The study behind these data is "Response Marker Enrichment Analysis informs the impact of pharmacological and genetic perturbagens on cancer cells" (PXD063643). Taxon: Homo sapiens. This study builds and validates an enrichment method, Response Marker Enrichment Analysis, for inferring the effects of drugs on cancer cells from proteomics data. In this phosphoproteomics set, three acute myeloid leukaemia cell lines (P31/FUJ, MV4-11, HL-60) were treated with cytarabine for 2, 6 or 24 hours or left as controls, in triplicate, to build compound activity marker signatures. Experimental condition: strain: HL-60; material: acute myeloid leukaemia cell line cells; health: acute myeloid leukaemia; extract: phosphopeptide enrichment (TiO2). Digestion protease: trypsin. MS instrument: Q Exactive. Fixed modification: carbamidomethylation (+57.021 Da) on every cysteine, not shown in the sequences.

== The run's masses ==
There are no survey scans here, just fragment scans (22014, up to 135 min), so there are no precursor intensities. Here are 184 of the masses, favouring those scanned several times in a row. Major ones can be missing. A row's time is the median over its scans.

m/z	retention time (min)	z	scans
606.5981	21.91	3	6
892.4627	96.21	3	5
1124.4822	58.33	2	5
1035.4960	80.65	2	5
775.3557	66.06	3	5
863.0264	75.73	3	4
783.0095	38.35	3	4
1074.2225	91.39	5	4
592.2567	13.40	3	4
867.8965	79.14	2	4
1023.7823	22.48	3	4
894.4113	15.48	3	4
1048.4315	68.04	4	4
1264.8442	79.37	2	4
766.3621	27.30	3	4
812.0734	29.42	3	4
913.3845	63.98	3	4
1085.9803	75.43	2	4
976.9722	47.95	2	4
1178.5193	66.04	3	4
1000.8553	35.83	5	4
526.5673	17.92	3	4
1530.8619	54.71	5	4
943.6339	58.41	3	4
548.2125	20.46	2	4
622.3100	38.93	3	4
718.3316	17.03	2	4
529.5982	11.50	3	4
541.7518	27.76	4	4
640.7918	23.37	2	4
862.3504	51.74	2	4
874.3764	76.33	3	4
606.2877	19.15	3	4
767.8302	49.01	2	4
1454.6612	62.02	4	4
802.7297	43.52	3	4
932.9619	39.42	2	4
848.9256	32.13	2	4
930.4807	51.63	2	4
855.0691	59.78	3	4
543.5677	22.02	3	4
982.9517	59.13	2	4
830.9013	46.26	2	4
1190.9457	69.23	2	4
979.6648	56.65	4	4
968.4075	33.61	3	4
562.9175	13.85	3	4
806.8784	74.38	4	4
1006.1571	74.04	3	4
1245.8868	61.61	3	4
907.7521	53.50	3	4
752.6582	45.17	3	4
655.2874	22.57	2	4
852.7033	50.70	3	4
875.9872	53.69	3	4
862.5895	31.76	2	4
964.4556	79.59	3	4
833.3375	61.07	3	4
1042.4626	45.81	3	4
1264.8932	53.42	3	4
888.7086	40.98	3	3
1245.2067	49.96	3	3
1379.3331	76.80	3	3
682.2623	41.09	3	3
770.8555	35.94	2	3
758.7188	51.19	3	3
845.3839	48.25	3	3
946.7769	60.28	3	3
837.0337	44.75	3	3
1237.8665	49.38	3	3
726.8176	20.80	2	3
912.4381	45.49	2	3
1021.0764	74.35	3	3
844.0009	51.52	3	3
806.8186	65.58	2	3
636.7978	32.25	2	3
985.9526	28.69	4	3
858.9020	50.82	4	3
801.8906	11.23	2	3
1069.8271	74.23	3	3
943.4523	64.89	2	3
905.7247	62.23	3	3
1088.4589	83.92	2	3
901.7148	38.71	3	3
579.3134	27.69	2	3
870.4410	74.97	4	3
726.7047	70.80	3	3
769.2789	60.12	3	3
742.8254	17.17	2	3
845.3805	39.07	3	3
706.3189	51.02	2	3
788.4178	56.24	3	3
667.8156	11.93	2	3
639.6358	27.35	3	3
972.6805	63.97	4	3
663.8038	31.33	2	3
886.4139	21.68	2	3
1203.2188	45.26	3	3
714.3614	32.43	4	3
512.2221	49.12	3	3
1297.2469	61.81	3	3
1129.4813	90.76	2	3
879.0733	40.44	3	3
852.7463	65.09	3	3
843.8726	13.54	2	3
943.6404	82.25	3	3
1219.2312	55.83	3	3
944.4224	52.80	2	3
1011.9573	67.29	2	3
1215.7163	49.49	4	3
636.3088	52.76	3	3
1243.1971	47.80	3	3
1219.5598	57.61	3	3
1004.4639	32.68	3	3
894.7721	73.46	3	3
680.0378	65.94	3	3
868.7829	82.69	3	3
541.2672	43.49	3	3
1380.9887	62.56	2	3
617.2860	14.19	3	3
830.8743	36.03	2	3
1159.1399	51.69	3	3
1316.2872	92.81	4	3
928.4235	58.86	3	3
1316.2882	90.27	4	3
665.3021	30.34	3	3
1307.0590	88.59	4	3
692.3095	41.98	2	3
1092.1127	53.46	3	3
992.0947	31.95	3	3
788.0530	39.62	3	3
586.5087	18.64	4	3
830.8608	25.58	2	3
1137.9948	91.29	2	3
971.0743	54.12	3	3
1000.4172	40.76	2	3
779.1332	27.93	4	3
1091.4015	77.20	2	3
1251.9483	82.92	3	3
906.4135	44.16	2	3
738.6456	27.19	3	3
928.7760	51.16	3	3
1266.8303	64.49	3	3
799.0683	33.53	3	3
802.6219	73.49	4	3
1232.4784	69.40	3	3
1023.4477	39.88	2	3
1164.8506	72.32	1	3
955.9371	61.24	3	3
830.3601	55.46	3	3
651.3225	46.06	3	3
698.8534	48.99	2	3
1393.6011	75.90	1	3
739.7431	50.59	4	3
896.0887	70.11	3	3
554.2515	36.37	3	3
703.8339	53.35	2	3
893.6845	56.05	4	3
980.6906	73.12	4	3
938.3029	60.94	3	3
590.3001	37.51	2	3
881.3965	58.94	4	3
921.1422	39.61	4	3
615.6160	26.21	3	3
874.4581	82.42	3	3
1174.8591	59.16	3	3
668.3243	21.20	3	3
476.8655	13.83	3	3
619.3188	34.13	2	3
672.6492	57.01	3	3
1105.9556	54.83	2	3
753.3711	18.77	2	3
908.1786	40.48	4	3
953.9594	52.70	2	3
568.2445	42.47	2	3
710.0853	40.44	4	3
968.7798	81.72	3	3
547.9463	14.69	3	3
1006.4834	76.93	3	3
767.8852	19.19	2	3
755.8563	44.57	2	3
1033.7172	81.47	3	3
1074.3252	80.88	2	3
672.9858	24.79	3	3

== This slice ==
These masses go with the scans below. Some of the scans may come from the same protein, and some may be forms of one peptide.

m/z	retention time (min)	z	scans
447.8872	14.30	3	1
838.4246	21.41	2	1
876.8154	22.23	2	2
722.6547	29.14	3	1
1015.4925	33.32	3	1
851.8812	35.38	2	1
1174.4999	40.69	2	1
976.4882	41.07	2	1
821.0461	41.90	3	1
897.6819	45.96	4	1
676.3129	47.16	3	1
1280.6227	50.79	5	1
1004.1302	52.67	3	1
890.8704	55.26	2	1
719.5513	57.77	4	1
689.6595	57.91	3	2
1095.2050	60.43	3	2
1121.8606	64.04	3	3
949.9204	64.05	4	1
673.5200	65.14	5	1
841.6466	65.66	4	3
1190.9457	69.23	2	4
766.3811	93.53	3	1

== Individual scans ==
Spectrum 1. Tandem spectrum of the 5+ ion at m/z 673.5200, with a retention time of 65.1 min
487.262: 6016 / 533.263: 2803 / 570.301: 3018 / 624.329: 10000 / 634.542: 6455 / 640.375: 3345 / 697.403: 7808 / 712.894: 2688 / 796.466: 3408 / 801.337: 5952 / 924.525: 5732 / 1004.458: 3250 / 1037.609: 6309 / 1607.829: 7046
Assignments: 487.262: y5, 640.375: b6, 697.403: b7, 796.466: b8, 924.525: b9, 1037.609: b10, 570.301: y6-98
Putative peptide: RVVLGDGVQLPPGDYSTT(ph)PGGTLFSTT(ph)PGGTR [20%]; RVVLGDGVQLPPGDYS(ph)TTPGGTLFSTT(ph)PGGTR [10%]; RVVLGDGVQLPPGDYSTTPGGTLFS(ph)TT(ph)PGGTR [5%]; RVVLGDGVQLPPGDYSTTPGGT(ph)LFSTT(ph)PGGTR [5%]; something unlisted [60%]
The peaks do not settle the modification site.
Protein: Eukaryotic translation initiation factor 4E-binding protein 1 (EIF4EBP1, Q13541), if the peptide is right

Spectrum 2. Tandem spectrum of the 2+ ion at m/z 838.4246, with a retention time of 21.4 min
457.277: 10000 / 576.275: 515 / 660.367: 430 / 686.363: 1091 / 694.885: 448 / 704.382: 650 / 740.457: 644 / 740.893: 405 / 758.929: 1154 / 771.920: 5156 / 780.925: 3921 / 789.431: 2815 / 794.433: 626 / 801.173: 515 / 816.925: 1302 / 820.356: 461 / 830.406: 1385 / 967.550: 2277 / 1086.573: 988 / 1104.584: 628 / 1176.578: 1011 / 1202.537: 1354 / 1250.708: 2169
Assignments: none
Putative peptide: none found

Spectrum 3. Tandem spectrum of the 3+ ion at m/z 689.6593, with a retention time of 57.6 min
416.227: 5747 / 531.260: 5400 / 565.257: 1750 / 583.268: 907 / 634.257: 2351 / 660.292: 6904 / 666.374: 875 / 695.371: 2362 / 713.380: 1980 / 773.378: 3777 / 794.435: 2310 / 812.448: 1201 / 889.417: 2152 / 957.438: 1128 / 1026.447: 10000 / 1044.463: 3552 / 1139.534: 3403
Assignments: 416.227: y4, 660.292: y6, 773.378: y7, 713.380: b6, 812.448: b7, 1044.463: y10-98, 583.268: b5-17, 695.371: b6-18, 794.435: b7-18
Putative peptide: QQLETLVLSS(ph)DLEDGSPR [75%]; QQLETLVLS(ph)SDLEDGSPR [15%]
The peaks do not settle the modification site.
Protein: Caspase recruitment domain-containing protein 9 (CARD9, Q9H257)

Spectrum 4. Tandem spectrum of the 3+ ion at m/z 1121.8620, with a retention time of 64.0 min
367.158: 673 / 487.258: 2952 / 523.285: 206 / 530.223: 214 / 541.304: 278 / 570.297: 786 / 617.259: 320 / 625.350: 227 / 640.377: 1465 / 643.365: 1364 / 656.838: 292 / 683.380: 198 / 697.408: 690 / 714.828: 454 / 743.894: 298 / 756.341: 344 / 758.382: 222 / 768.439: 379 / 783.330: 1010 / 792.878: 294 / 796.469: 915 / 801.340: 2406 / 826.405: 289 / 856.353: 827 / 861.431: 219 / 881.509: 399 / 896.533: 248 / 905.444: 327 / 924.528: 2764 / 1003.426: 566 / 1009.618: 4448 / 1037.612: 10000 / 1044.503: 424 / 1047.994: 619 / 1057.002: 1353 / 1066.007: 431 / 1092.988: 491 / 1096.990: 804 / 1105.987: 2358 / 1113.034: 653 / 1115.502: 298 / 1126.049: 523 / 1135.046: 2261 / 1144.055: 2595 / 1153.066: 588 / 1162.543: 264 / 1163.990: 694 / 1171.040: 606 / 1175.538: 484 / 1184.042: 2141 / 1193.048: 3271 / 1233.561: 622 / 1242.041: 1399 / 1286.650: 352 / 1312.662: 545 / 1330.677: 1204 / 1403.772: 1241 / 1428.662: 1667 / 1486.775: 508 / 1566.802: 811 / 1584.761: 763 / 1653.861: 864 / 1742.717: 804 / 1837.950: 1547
Assignments: 487.258: y5, 856.353: y8, 1003.426: y9, 1428.662: y14, 714.828: y14^2, 1163.990: y22^2, 640.377: b6, 697.408: b7, 796.469: b8, 924.528: b9, 1037.612: b10, 1403.772: b14, 1566.802: b15, 1653.861: b16, 570.297: y6-98, 758.382: y8-98, 905.444: y9-98, 1330.677: y14-98, 756.341: y15-98^2, 1837.950: b18-98, 896.533: a9, 1009.618: a10, 530.223: internal-PPGDY, 617.259: internal-PPGDYS
Putative peptide: RVVLGDGVQLPPGDYSTT(ph)PGGTLFSTT(ph)PGGTR [70%]; RVVLGDGVQLPPGDYST(ph)TPGGTLFSTT(ph)PGGTR [5%]; something unlisted [25%]
The peaks do not settle the modification site.
Protein: Eukaryotic translation initiation factor 4E-binding protein 1 (EIF4EBP1, Q13541), if the peptide is right

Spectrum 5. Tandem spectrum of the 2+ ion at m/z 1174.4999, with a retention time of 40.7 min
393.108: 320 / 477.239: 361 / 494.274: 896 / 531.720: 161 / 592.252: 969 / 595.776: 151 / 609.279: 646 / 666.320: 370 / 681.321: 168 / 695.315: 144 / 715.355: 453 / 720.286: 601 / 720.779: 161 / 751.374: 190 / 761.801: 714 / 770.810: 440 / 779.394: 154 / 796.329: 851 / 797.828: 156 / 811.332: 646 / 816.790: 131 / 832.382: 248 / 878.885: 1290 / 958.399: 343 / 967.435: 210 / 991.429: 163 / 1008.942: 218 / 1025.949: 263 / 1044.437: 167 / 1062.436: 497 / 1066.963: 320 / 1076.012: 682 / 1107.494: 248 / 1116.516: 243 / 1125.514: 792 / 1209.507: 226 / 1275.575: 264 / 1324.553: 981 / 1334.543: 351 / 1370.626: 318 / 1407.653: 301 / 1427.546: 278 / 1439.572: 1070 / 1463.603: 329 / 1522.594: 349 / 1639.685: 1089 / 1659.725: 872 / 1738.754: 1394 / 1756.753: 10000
Assignments: 695.315: y6, 832.382: y7, 1334.543: y11, 1463.603: y12, 1659.725: y14, 1756.753: y15, 878.885: y15^2, 991.429: y17^2, 592.252: b5, 958.399: b16^2, 1738.754: y15-18, 1025.949: y18-98^2, 494.274: b5-98, 1066.963: b19-98^2, 1125.514: p-98^2
Putative peptide: AKS(ph)PQPPVEEEDEHFDDTVV [99%]
Protein: Heterogeneous nuclear ribonucleoprotein U (HNRNPU, Q00839)

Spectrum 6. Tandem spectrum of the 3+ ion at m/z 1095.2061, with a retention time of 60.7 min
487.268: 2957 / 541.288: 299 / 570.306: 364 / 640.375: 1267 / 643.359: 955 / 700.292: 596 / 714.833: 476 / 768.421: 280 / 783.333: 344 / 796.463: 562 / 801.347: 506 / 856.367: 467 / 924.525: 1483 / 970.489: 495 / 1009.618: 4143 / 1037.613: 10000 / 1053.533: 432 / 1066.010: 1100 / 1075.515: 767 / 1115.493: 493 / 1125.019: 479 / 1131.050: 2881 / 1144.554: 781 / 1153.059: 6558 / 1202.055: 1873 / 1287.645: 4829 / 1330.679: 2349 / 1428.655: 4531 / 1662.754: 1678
Assignments: 487.268: y5, 856.367: y8, 1428.655: y14, 714.833: y14^2, 640.375: b6, 796.463: b8, 924.525: b9, 1037.613: b10, 570.306: y6-98, 1330.679: y14-98, 1115.493: y22-17^2, 1009.618: a10
Putative peptide: RVVLGDGVQLPPGDYSTTPGGTLFSTT(ph)PGGTR [50%]; RVVLGDGVQLPPGDYSTTPGGTLFS(ph)TTPGGTR [25%]; RVVLGDGVQLPPGDYSTTPGGTLFST(ph)TPGGTR [10%]; something unlisted [15%]
The peaks do not settle the modification site.
Protein: Eukaryotic translation initiation factor 4E-binding protein 1 (EIF4EBP1, Q13541)

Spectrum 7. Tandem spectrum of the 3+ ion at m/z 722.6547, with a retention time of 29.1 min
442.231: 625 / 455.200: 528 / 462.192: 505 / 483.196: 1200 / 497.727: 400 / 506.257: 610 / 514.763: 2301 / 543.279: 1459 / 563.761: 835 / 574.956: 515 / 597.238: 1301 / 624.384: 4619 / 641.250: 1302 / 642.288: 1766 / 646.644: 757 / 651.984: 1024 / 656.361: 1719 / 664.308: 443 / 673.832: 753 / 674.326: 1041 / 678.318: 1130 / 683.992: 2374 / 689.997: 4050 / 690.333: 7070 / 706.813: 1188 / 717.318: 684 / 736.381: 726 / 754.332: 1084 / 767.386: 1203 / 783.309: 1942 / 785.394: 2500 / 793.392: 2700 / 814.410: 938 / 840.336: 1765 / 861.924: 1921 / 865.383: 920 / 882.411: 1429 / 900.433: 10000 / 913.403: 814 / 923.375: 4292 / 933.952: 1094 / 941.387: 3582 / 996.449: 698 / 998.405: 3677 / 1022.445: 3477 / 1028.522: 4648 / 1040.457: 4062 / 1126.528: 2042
Assignments: 641.250: y5, 754.332: y6, 998.405: y8, 563.761: y9^2, 483.196: b6, 597.238: b7, 783.309: b8, 840.336: b9, 941.387: b10, 1040.457: b11, 642.288: b13^2, 706.813: b14^2, 442.231: y4-98, 543.279: y5-98, 656.361: y6-98, 785.394: y7-98, 865.383: y7-18, 900.433: y8-98, 1028.522: y9-98, 514.763: y9-98^2, 736.381: y13-98^2, 793.392: y14-98^2, 861.924: y15-98^2, 933.952: y17-98^2, 923.375: b10-18, 462.192: b10-18^2, 1022.445: b11-18, 455.200: a6, 689.997: p-98^3, 690.333: p-98^3 M+1
Putative peptide: GGSGSHNWGTVKDELTES(ph)PK [95%]
Protein: SERPINE1 mRNA-binding protein 1 (SERBP1, Q8NC51)

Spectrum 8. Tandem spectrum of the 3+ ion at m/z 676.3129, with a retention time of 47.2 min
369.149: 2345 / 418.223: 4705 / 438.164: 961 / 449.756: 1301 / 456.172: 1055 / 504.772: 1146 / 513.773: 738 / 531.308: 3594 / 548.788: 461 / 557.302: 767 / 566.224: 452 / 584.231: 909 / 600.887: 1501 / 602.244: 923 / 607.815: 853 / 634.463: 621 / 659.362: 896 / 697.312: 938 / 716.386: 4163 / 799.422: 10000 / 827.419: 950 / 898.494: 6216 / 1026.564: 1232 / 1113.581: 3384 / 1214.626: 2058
Assignments: 418.223: y3, 531.308: y4, 659.362: y5, 716.386: y6, 602.244: b5, 799.422: y7-98, 898.494: y8-98, 449.756: y8-98^2, 1026.564: y9-98, 513.773: y9-98^2, 1113.581: y10-98, 557.302: y10-98^2, 1214.626: y11-98, 607.815: y11-98^2, 456.172: b4-18, 584.231: b5-18, 697.312: b6-18
Putative peptide: EEQSQITSQVT(ph)GQIGWR [99%]
Protein: AP-2 complex subunit mu (AP2M1, Q96CW1)

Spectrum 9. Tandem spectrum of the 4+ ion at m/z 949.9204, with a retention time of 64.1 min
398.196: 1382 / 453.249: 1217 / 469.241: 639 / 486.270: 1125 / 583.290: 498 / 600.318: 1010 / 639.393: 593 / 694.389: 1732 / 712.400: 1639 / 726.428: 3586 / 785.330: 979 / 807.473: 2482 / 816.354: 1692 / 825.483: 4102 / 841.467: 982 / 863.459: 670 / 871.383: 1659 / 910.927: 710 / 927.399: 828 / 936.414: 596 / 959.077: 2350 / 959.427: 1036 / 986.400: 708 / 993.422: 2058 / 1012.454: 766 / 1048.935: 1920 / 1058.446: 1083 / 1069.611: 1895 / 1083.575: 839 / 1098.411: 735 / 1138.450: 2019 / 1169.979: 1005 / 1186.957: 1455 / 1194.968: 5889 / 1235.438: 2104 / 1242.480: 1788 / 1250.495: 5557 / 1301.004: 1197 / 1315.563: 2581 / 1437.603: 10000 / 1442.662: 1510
Assignments: 639.393: y5, 726.428: y6, 841.467: y7, 1083.575: y9, 1442.662: y12, 1186.957: y19^2, 712.400: b8, 825.483: b9, 1069.611: b11, 871.383: y15-98^2, 993.422: y17-98^2, 1098.411: y18-17^2, 1194.968: y20-98^2, 1235.438: y20-17^2, 1315.563: y22-98^2, 1437.603: y24-98^2, 694.389: b8-18, 807.473: b9-18, 486.270: internal-QIPF, 600.318: internal-PFLQN
Putative peptide: LGGSVLGQIPFLQNCEDEDS(ph)DEDDELDSVQHKK [90%]
Protein: Striatin-4 (STRN4, Q9NRL3)

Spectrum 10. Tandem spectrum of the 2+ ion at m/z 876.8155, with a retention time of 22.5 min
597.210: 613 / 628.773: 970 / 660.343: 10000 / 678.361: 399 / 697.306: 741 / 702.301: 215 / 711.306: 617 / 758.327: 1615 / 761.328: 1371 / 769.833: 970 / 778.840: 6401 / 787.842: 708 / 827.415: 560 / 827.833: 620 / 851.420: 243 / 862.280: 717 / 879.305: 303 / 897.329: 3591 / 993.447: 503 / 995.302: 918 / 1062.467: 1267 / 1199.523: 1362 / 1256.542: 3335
Assignments: 758.327: y6, 995.302: b8, 660.343: y6-98, 993.447: y9-98, 862.280: b7-18, 897.329: b8-98, 827.833: p-98^2
Putative peptide: YHGHS(ph)MSDPGVS(ph)YR [55%]; something unlisted [45%]
Protein: Pyruvate dehydrogenase E1 component subunit alpha, somatic form, mitochondrial (PDHA1, P08559) (or a close relative), if the peptide is right

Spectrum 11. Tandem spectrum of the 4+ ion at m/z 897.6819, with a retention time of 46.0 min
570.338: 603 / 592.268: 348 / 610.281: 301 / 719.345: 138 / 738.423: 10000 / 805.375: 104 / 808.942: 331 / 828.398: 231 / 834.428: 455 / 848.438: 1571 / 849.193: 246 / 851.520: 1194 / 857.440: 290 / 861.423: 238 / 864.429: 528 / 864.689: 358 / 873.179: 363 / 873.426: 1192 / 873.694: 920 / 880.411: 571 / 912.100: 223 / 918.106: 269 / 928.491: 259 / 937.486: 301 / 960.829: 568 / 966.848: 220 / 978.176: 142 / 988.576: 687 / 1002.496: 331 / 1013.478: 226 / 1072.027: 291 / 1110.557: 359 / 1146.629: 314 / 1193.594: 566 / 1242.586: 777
Assignments: 570.338: y6, 738.423: y8, 851.520: y9, 988.576: y10, 1146.629: y12, 808.942: y17^2, 937.486: y19^2, 960.829: y27^3, 928.491: y19-18^2, 1002.496: y20-17^2, 610.281: b6-98, 873.179: p-98^4, 873.426: p-98^4 M+1
Putative peptide: SS(ph)PQLDPLRKS(ph)PTM(ox)EQAVQTASAHLPAPAAVGR [45%]; S(ph)SPQLDPLRKS(ph)PTM(ox)EQAVQTASAHLPAPAAVGR [20%]; SS(ph)PQLDPLRKSPT(ph)M(ox)EQAVQTASAHLPAPAAVGR [5%]; something unlisted [30%]
The peaks do not settle the modification site.
Protein: Protein LSM14 homolog A (LSM14A, Q8ND56), if the peptide is right

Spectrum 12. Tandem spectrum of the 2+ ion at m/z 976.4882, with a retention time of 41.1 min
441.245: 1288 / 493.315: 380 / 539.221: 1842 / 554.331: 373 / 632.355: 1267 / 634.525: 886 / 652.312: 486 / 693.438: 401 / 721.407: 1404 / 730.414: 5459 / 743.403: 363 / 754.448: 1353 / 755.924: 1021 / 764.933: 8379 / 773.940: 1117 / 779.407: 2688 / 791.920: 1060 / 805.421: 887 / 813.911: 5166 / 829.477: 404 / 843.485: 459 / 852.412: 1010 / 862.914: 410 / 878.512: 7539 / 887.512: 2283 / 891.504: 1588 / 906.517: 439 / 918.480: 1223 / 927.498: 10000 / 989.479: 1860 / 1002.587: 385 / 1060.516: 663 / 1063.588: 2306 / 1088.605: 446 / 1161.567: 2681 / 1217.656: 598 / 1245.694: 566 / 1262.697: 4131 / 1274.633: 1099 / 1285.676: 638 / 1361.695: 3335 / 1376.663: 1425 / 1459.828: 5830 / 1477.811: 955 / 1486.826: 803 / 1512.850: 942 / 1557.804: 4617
Assignments: 539.221: y5, 652.312: y6, 852.412: y8, 989.479: y9, 1060.516: y10, 1161.567: y11, 1274.633: y12, 1361.695: y13, 1557.804: y15, 779.407: y15^2, 862.914: y16^2, 441.245: y5-98, 554.331: y6-98, 754.448: y8-98, 891.504: y9-98, 1063.588: y11-98, 632.355: y13-98^2, 1459.828: y15-98, 730.414: y15-98^2, 813.911: y16-98^2, 493.315: b5-98, 693.438: b7-98, 1002.587: b10-98, 927.498: p-98^2
Putative peptide: VKS(ph)PVSLTAHSLIGAS(ph)PK [99%]
Protein: Retinoblastoma-like protein 1 (RBL1, P28749)

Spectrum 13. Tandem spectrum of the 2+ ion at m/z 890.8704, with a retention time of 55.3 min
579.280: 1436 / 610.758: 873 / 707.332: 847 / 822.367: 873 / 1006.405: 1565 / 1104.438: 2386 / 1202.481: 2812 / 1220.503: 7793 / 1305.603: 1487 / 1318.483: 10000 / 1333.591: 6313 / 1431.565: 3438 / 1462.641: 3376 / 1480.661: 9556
Assignments: 1202.481: y10, 579.280: b5, 707.332: b6, 822.367: b7, 1318.483: b11, 1431.565: b12, 1006.405: b9-98, 1220.503: b11-98, 610.758: b11-98^2, 1333.591: b12-98, 1480.661: b13-98
Putative peptide: KTSFDQDS(ph)DVDIFPS [99%]
Protein: DNA topoisomerase 2-beta (TOP2B, Q02880)

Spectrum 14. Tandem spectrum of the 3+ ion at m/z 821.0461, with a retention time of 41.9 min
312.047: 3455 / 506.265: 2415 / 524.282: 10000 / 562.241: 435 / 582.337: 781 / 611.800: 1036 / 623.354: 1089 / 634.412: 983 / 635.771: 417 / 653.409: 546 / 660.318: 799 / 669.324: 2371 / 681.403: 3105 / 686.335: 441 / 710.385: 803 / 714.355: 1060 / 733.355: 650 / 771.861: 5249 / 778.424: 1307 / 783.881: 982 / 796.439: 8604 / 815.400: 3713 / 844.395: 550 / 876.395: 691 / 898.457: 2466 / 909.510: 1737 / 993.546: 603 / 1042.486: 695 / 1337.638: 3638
Assignments: 524.282: y5, 623.354: y6, 710.385: y7, 898.457: y9, 582.337: b5, 681.403: b6, 796.439: b7, 909.510: b8, 876.395: b15^2, 506.265: y5-18, 778.424: b7-18, 611.800: b11-98^2, 1337.638: b12-98, 669.324: b12-98^2, 733.355: b13-98^2, 783.881: b14-98^2, 653.409: a6
Putative peptide: IRQPSVDLT(ph)DDDQTSSVPHSAI [98%]
Protein: Centrosomal protein of 170 kDa (CEP170, Q5SW79)

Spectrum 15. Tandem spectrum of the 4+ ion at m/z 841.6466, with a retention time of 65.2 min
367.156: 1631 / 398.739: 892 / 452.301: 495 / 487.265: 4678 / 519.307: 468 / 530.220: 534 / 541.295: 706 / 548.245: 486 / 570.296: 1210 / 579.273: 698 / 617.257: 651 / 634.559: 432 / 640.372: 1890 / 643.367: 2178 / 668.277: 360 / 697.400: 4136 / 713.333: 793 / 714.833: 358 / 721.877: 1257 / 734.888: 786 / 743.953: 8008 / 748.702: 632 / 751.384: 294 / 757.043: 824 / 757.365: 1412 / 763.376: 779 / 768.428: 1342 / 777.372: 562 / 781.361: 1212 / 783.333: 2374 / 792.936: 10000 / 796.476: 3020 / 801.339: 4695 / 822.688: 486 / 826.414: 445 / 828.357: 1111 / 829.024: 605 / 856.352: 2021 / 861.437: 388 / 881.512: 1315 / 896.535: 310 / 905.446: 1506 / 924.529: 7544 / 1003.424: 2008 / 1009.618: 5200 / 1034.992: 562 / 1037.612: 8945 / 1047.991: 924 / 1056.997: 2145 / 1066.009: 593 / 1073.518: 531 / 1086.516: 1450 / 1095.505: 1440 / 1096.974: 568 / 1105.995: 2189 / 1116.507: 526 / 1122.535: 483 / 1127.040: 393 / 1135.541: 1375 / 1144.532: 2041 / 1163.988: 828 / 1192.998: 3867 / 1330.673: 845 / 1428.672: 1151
Assignments: 487.265: y5, 668.277: y6, 856.352: y8, 1003.424: y9, 1116.507: y10, 1428.672: y14, 714.833: y14^2, 1163.988: y22^2, 640.372: b6, 697.400: b7, 796.476: b8, 398.739: b8^2, 924.529: b9, 1037.612: b10, 519.307: b10^2, 570.296: y6-98, 905.446: y9-98, 1330.673: y14-98, 896.535: a9, 1009.618: a10, 617.257: internal-PPGDYS
Putative peptide: RVVLGDGVQLPPGDYSTT(ph)PGGTLFSTT(ph)PGGTR [45%]; RVVLGDGVQLPPGDYS(ph)TTPGGTLFSTT(ph)PGGTR [25%]; RVVLGDGVQLPPGDYST(ph)TPGGTLFSTT(ph)PGGTR [10%]; RVVLGDGVQLPPGDY(ph)STTPGGTLFSTT(ph)PGGTR [5%]
The peaks do not settle the modification site.
Protein: Eukaryotic translation initiation factor 4E-binding protein 1 (EIF4EBP1, Q13541)

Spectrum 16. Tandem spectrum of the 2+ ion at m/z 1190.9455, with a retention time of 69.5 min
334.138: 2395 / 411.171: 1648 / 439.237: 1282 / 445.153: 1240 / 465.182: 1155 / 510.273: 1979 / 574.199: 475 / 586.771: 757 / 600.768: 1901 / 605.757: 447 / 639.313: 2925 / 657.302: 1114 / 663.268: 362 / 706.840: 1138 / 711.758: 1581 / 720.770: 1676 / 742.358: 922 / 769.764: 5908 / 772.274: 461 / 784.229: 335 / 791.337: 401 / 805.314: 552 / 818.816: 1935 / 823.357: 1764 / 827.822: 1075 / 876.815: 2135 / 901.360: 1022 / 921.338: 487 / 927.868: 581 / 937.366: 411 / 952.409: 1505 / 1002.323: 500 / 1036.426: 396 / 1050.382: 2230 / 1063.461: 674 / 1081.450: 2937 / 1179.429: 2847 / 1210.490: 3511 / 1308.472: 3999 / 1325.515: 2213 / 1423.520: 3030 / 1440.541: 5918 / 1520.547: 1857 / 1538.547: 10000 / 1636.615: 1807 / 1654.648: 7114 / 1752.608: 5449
Assignments: 411.171: y3, 439.237: b3, 510.273: b4, 639.313: b5, 921.338: b7, 1050.382: b8, 1179.429: b9, 1308.472: b10, 1423.520: b11, 1538.547: b12, 769.764: b12^2, 1752.608: b14, 876.815: b14^2, 465.182: y4-17, 823.357: b7-98, 952.409: b8-98, 1081.450: b9-98, 1210.490: b10-98, 605.757: b10-98^2, 1325.515: b11-98, 663.268: b11-98^2, 1440.541: b12-98, 720.770: b12-98^2, 1654.648: b14-98, 827.822: b14-98^2, 901.360: b15-98^2
Putative peptide: KYFAES(ph)DEEEDDVDFAMFN [99%]
Protein: DNA topoisomerase 2-beta (TOP2B, Q02880)

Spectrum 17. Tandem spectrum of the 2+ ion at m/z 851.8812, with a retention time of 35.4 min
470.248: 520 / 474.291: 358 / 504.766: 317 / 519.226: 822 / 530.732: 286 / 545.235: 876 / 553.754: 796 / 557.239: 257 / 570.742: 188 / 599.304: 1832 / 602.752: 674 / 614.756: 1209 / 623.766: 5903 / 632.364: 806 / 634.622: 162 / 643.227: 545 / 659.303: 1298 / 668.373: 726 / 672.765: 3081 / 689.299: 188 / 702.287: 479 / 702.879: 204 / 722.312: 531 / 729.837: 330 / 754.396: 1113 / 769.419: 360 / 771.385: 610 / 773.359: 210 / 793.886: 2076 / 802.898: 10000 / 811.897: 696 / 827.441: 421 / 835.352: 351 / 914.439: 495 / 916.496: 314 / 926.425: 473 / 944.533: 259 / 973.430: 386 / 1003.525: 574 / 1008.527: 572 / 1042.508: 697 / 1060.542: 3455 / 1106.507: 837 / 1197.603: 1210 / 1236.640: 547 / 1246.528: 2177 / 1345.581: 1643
Assignments: 474.291: y4, 632.364: y6, 769.419: y7, 916.496: y8, 1003.525: y9, 1060.542: y10, 1197.603: y11, 599.304: y11^2, 643.227: b5, 672.765: b12^2, 689.299: b7-98, 973.430: b9-98, 530.732: b10-98^2, 1246.528: b12-98, 623.766: b12-98^2, 1345.581: b13-98, 729.837: b14-98^2, 802.898: p-98^2
Putative peptide: (pyro)-QNS(ph)LHGSFHSADVLK [99%]
Protein: BMP-2-inducible protein kinase (BMP2K, Q9NSY1)

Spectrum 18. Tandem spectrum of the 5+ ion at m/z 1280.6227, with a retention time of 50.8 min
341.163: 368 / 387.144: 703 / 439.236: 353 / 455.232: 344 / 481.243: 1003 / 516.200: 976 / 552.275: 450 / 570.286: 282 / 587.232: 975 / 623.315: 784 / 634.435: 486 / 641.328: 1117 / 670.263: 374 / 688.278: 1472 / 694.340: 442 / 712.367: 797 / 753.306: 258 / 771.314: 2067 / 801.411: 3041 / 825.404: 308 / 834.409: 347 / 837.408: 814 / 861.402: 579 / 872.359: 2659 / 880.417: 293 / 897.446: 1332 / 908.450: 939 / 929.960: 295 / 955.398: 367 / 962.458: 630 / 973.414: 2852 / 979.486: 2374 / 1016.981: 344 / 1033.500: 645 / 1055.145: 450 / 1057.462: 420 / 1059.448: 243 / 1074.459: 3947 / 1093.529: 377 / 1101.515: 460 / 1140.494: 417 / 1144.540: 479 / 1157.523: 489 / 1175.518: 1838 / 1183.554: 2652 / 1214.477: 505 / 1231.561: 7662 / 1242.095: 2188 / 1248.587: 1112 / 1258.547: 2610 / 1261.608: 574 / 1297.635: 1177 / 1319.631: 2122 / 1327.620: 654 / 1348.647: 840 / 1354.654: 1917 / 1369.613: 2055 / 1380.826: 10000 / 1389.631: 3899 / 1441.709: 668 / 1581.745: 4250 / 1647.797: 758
Assignments: none
Putative peptide: unassigned

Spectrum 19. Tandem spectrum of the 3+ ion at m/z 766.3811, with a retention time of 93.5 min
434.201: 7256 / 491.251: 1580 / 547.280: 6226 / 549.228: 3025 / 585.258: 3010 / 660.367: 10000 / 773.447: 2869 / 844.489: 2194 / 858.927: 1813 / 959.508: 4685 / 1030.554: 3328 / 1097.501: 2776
Assignments: 434.201: y4, 547.280: y5, 660.367: y6, 773.447: y7, 844.489: y8, 959.508: y9, 1030.554: y10
Putative peptide: VLSTS(ph)TDLEAAVADALLLGDSR [30%]; VLS(ph)TSTDLEAAVADALLLGDSR [30%]; VLST(ph)STDLEAAVADALLLGDSR [15%]; VLSTST(ph)DLEAAVADALLLGDSR [15%]
The peaks do not settle the modification site.
Protein: a variant or close relative of CLIP-associating protein 1 (CLASP1, Q7Z460)

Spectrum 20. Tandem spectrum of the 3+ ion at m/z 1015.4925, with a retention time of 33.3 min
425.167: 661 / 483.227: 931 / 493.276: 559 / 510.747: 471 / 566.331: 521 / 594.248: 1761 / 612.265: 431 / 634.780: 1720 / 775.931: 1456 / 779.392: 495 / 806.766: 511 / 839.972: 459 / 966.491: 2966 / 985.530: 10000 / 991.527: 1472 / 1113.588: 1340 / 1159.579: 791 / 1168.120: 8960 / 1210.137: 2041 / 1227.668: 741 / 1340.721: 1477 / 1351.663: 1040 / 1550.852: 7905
Assignments: 985.530: y9, 493.276: y9^2, 1113.588: y10, 1340.721: y13, 1550.852: y15, 775.931: y15^2, 839.972: y16^2, 991.527: y19^2, 1168.120: y22^2, 425.167: b4-17, 612.265: b6-98, 566.331: internal-PLGGIQ
Putative peptide: QTDPST(ph)PQQESSKPLGGIQPSSQTIQPK [45%]; QTDPS(ph)TPQQESSKPLGGIQPSSQTIQPK [30%]; QT(ph)DPSTPQQESSKPLGGIQPSSQTIQPK [15%]
The peaks do not settle the modification site.
Protein: Cyclin-dependent kinase 13 (CDK13, Q14004)

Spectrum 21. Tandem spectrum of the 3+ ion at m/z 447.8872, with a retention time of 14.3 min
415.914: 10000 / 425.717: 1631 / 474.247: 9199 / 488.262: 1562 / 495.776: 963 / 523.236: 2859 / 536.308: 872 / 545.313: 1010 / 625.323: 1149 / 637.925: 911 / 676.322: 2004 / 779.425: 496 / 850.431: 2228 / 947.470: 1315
Assignments: 850.431: y7, 425.717: y7^2, 947.470: y8, 474.247: y8^2
Putative peptide: (ac)-SHQPLSCLTEK [60%]; something unlisted [40%]
Protein: Optineurin (OPTN, Q96CV9), if the peptide is right

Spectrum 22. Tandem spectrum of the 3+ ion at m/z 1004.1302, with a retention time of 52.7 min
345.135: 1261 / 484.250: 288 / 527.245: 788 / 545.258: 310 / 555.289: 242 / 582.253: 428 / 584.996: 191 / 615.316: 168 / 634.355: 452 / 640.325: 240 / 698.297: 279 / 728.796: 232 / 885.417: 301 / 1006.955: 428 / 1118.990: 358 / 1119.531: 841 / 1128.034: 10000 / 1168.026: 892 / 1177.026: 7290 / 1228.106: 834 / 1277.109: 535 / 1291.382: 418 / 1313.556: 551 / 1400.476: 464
Assignments: 1313.556: y13, 1006.955: y19^2, 1177.026: y22^2, 545.258: b5, 484.250: y6-98, 555.289: y7-98, 885.417: y10-98, 1128.034: y22-98^2, 1168.026: y22-18^2, 1228.106: y24-98^2, 527.245: b5-18, 640.325: b6-18, 698.297: internal-PQDLED
Putative peptide: SQELSLPQDLEDTQLSDKGCLAGGGS(ph)PK [90%]
Protein: Caspase recruitment domain-containing protein 9 (CARD9, Q9H257)

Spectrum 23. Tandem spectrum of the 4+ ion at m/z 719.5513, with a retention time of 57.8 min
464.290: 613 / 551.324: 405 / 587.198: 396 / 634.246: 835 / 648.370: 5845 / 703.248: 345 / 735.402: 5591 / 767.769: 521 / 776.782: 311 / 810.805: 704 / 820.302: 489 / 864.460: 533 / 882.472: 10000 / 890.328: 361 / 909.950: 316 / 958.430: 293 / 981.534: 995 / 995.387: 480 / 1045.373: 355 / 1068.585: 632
Assignments: 464.290: y4, 551.324: y5, 648.370: y6, 735.402: y7, 882.472: y8, 981.534: y9, 1068.585: y10, 958.430: y18^2, 703.248: b12^2, 767.769: b13^2, 864.460: y8-18, 587.198: b6-98
Putative peptide: S(ph)EDDSAKFDSNEEDSASVFSPSFGLK [30%]; SEDDS(ph)AKFDSNEEDSASVFSPSFGLK [30%]; SEDDSAKFDS(ph)NEEDSASVFSPSFGLK [25%]; something unlisted [15%]
The peaks do not settle the modification site.
Protein: DNA topoisomerase 2-beta (TOP2B, Q02880)

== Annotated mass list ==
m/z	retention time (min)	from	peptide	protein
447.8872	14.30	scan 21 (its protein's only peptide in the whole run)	(ac)-SHQPLSCLTEK (uncertain)	OPTN, if the peptide is right (rests on one peptide)
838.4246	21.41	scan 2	unknown	-
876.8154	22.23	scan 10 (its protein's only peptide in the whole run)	YHGHS(ph)MSDPGVS(ph)YR (uncertain)	PDHA1 (or a close relative), if the peptide is right (rests on one peptide)
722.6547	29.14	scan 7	GGSGSHNWGTVKDELTES(ph)PK	SERBP1
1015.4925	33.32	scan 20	QTDPST(ph)PQQESSKPLGGIQPSSQTIQPK (site uncertain)	CDK13
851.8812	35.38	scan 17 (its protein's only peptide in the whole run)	(pyro)-QNS(ph)LHGSFHSADVLK	BMP2K (rests on one peptide)
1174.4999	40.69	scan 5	AKS(ph)PQPPVEEEDEHFDDTVV	HNRNPU
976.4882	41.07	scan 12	VKS(ph)PVSLTAHSLIGAS(ph)PK	RBL1
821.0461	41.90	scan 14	IRQPSVDLT(ph)DDDQTSSVPHSAI	CEP170
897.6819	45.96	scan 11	SS(ph)PQLDPLRKS(ph)PTM(ox)EQAVQTASAHLPAPAAVGR (only a guess)	LSM14A, if the peptide is right
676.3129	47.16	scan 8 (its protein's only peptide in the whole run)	EEQSQITSQVT(ph)GQIGWR	AP2M1 (rests on one peptide)
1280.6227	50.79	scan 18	unknown	-
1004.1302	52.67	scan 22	SQELSLPQDLEDTQLSDKGCLAGGGS(ph)PK	CARD9
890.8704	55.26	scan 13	KTSFDQDS(ph)DVDIFPS	TOP2B
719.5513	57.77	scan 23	S(ph)EDDSAKFDSNEEDSASVFSPSFGLK (site uncertain)	TOP2B
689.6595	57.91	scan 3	QQLETLVLSS(ph)DLEDGSPR (site uncertain)	CARD9
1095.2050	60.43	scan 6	RVVLGDGVQLPPGDYSTTPGGTLFSTT(ph)PGGTR (site uncertain)	EIF4EBP1
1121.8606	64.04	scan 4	RVVLGDGVQLPPGDYSTT(ph)PGGTLFSTT(ph)PGGTR (uncertain)	EIF4EBP1, if the peptide is right
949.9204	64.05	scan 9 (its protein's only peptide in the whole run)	LGGSVLGQIPFLQNCEDEDS(ph)DEDDELDSVQHKK	STRN4 (rests on one peptide)
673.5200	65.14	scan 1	RVVLGDGVQLPPGDYSTT(ph)PGGTLFSTT(ph)PGGTR (only a guess)	EIF4EBP1, if the peptide is right
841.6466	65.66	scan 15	RVVLGDGVQLPPGDYSTT(ph)PGGTLFSTT(ph)PGGTR (site uncertain)	EIF4EBP1
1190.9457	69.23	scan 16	KYFAES(ph)DEEEDDVDFAMFN	TOP2B
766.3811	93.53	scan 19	VLSTS(ph)TDLEAAVADALLLGDSR (site uncertain)	a variant or close relative of CLASP1

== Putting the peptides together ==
- Scans 3 and 22: 2 peptides of Caspase recruitment domain-containing protein 9 (CARD9, Q9H257). These scans cover residues 416-433 and 435-462 of its 536 residues.
- Scans 13, 16 and 23: 3 peptides of DNA topoisomerase 2-beta (TOP2B, Q02880). These scans cover residues 1457-1482, 1574-1588 and 1608-1626 of its 1626 residues.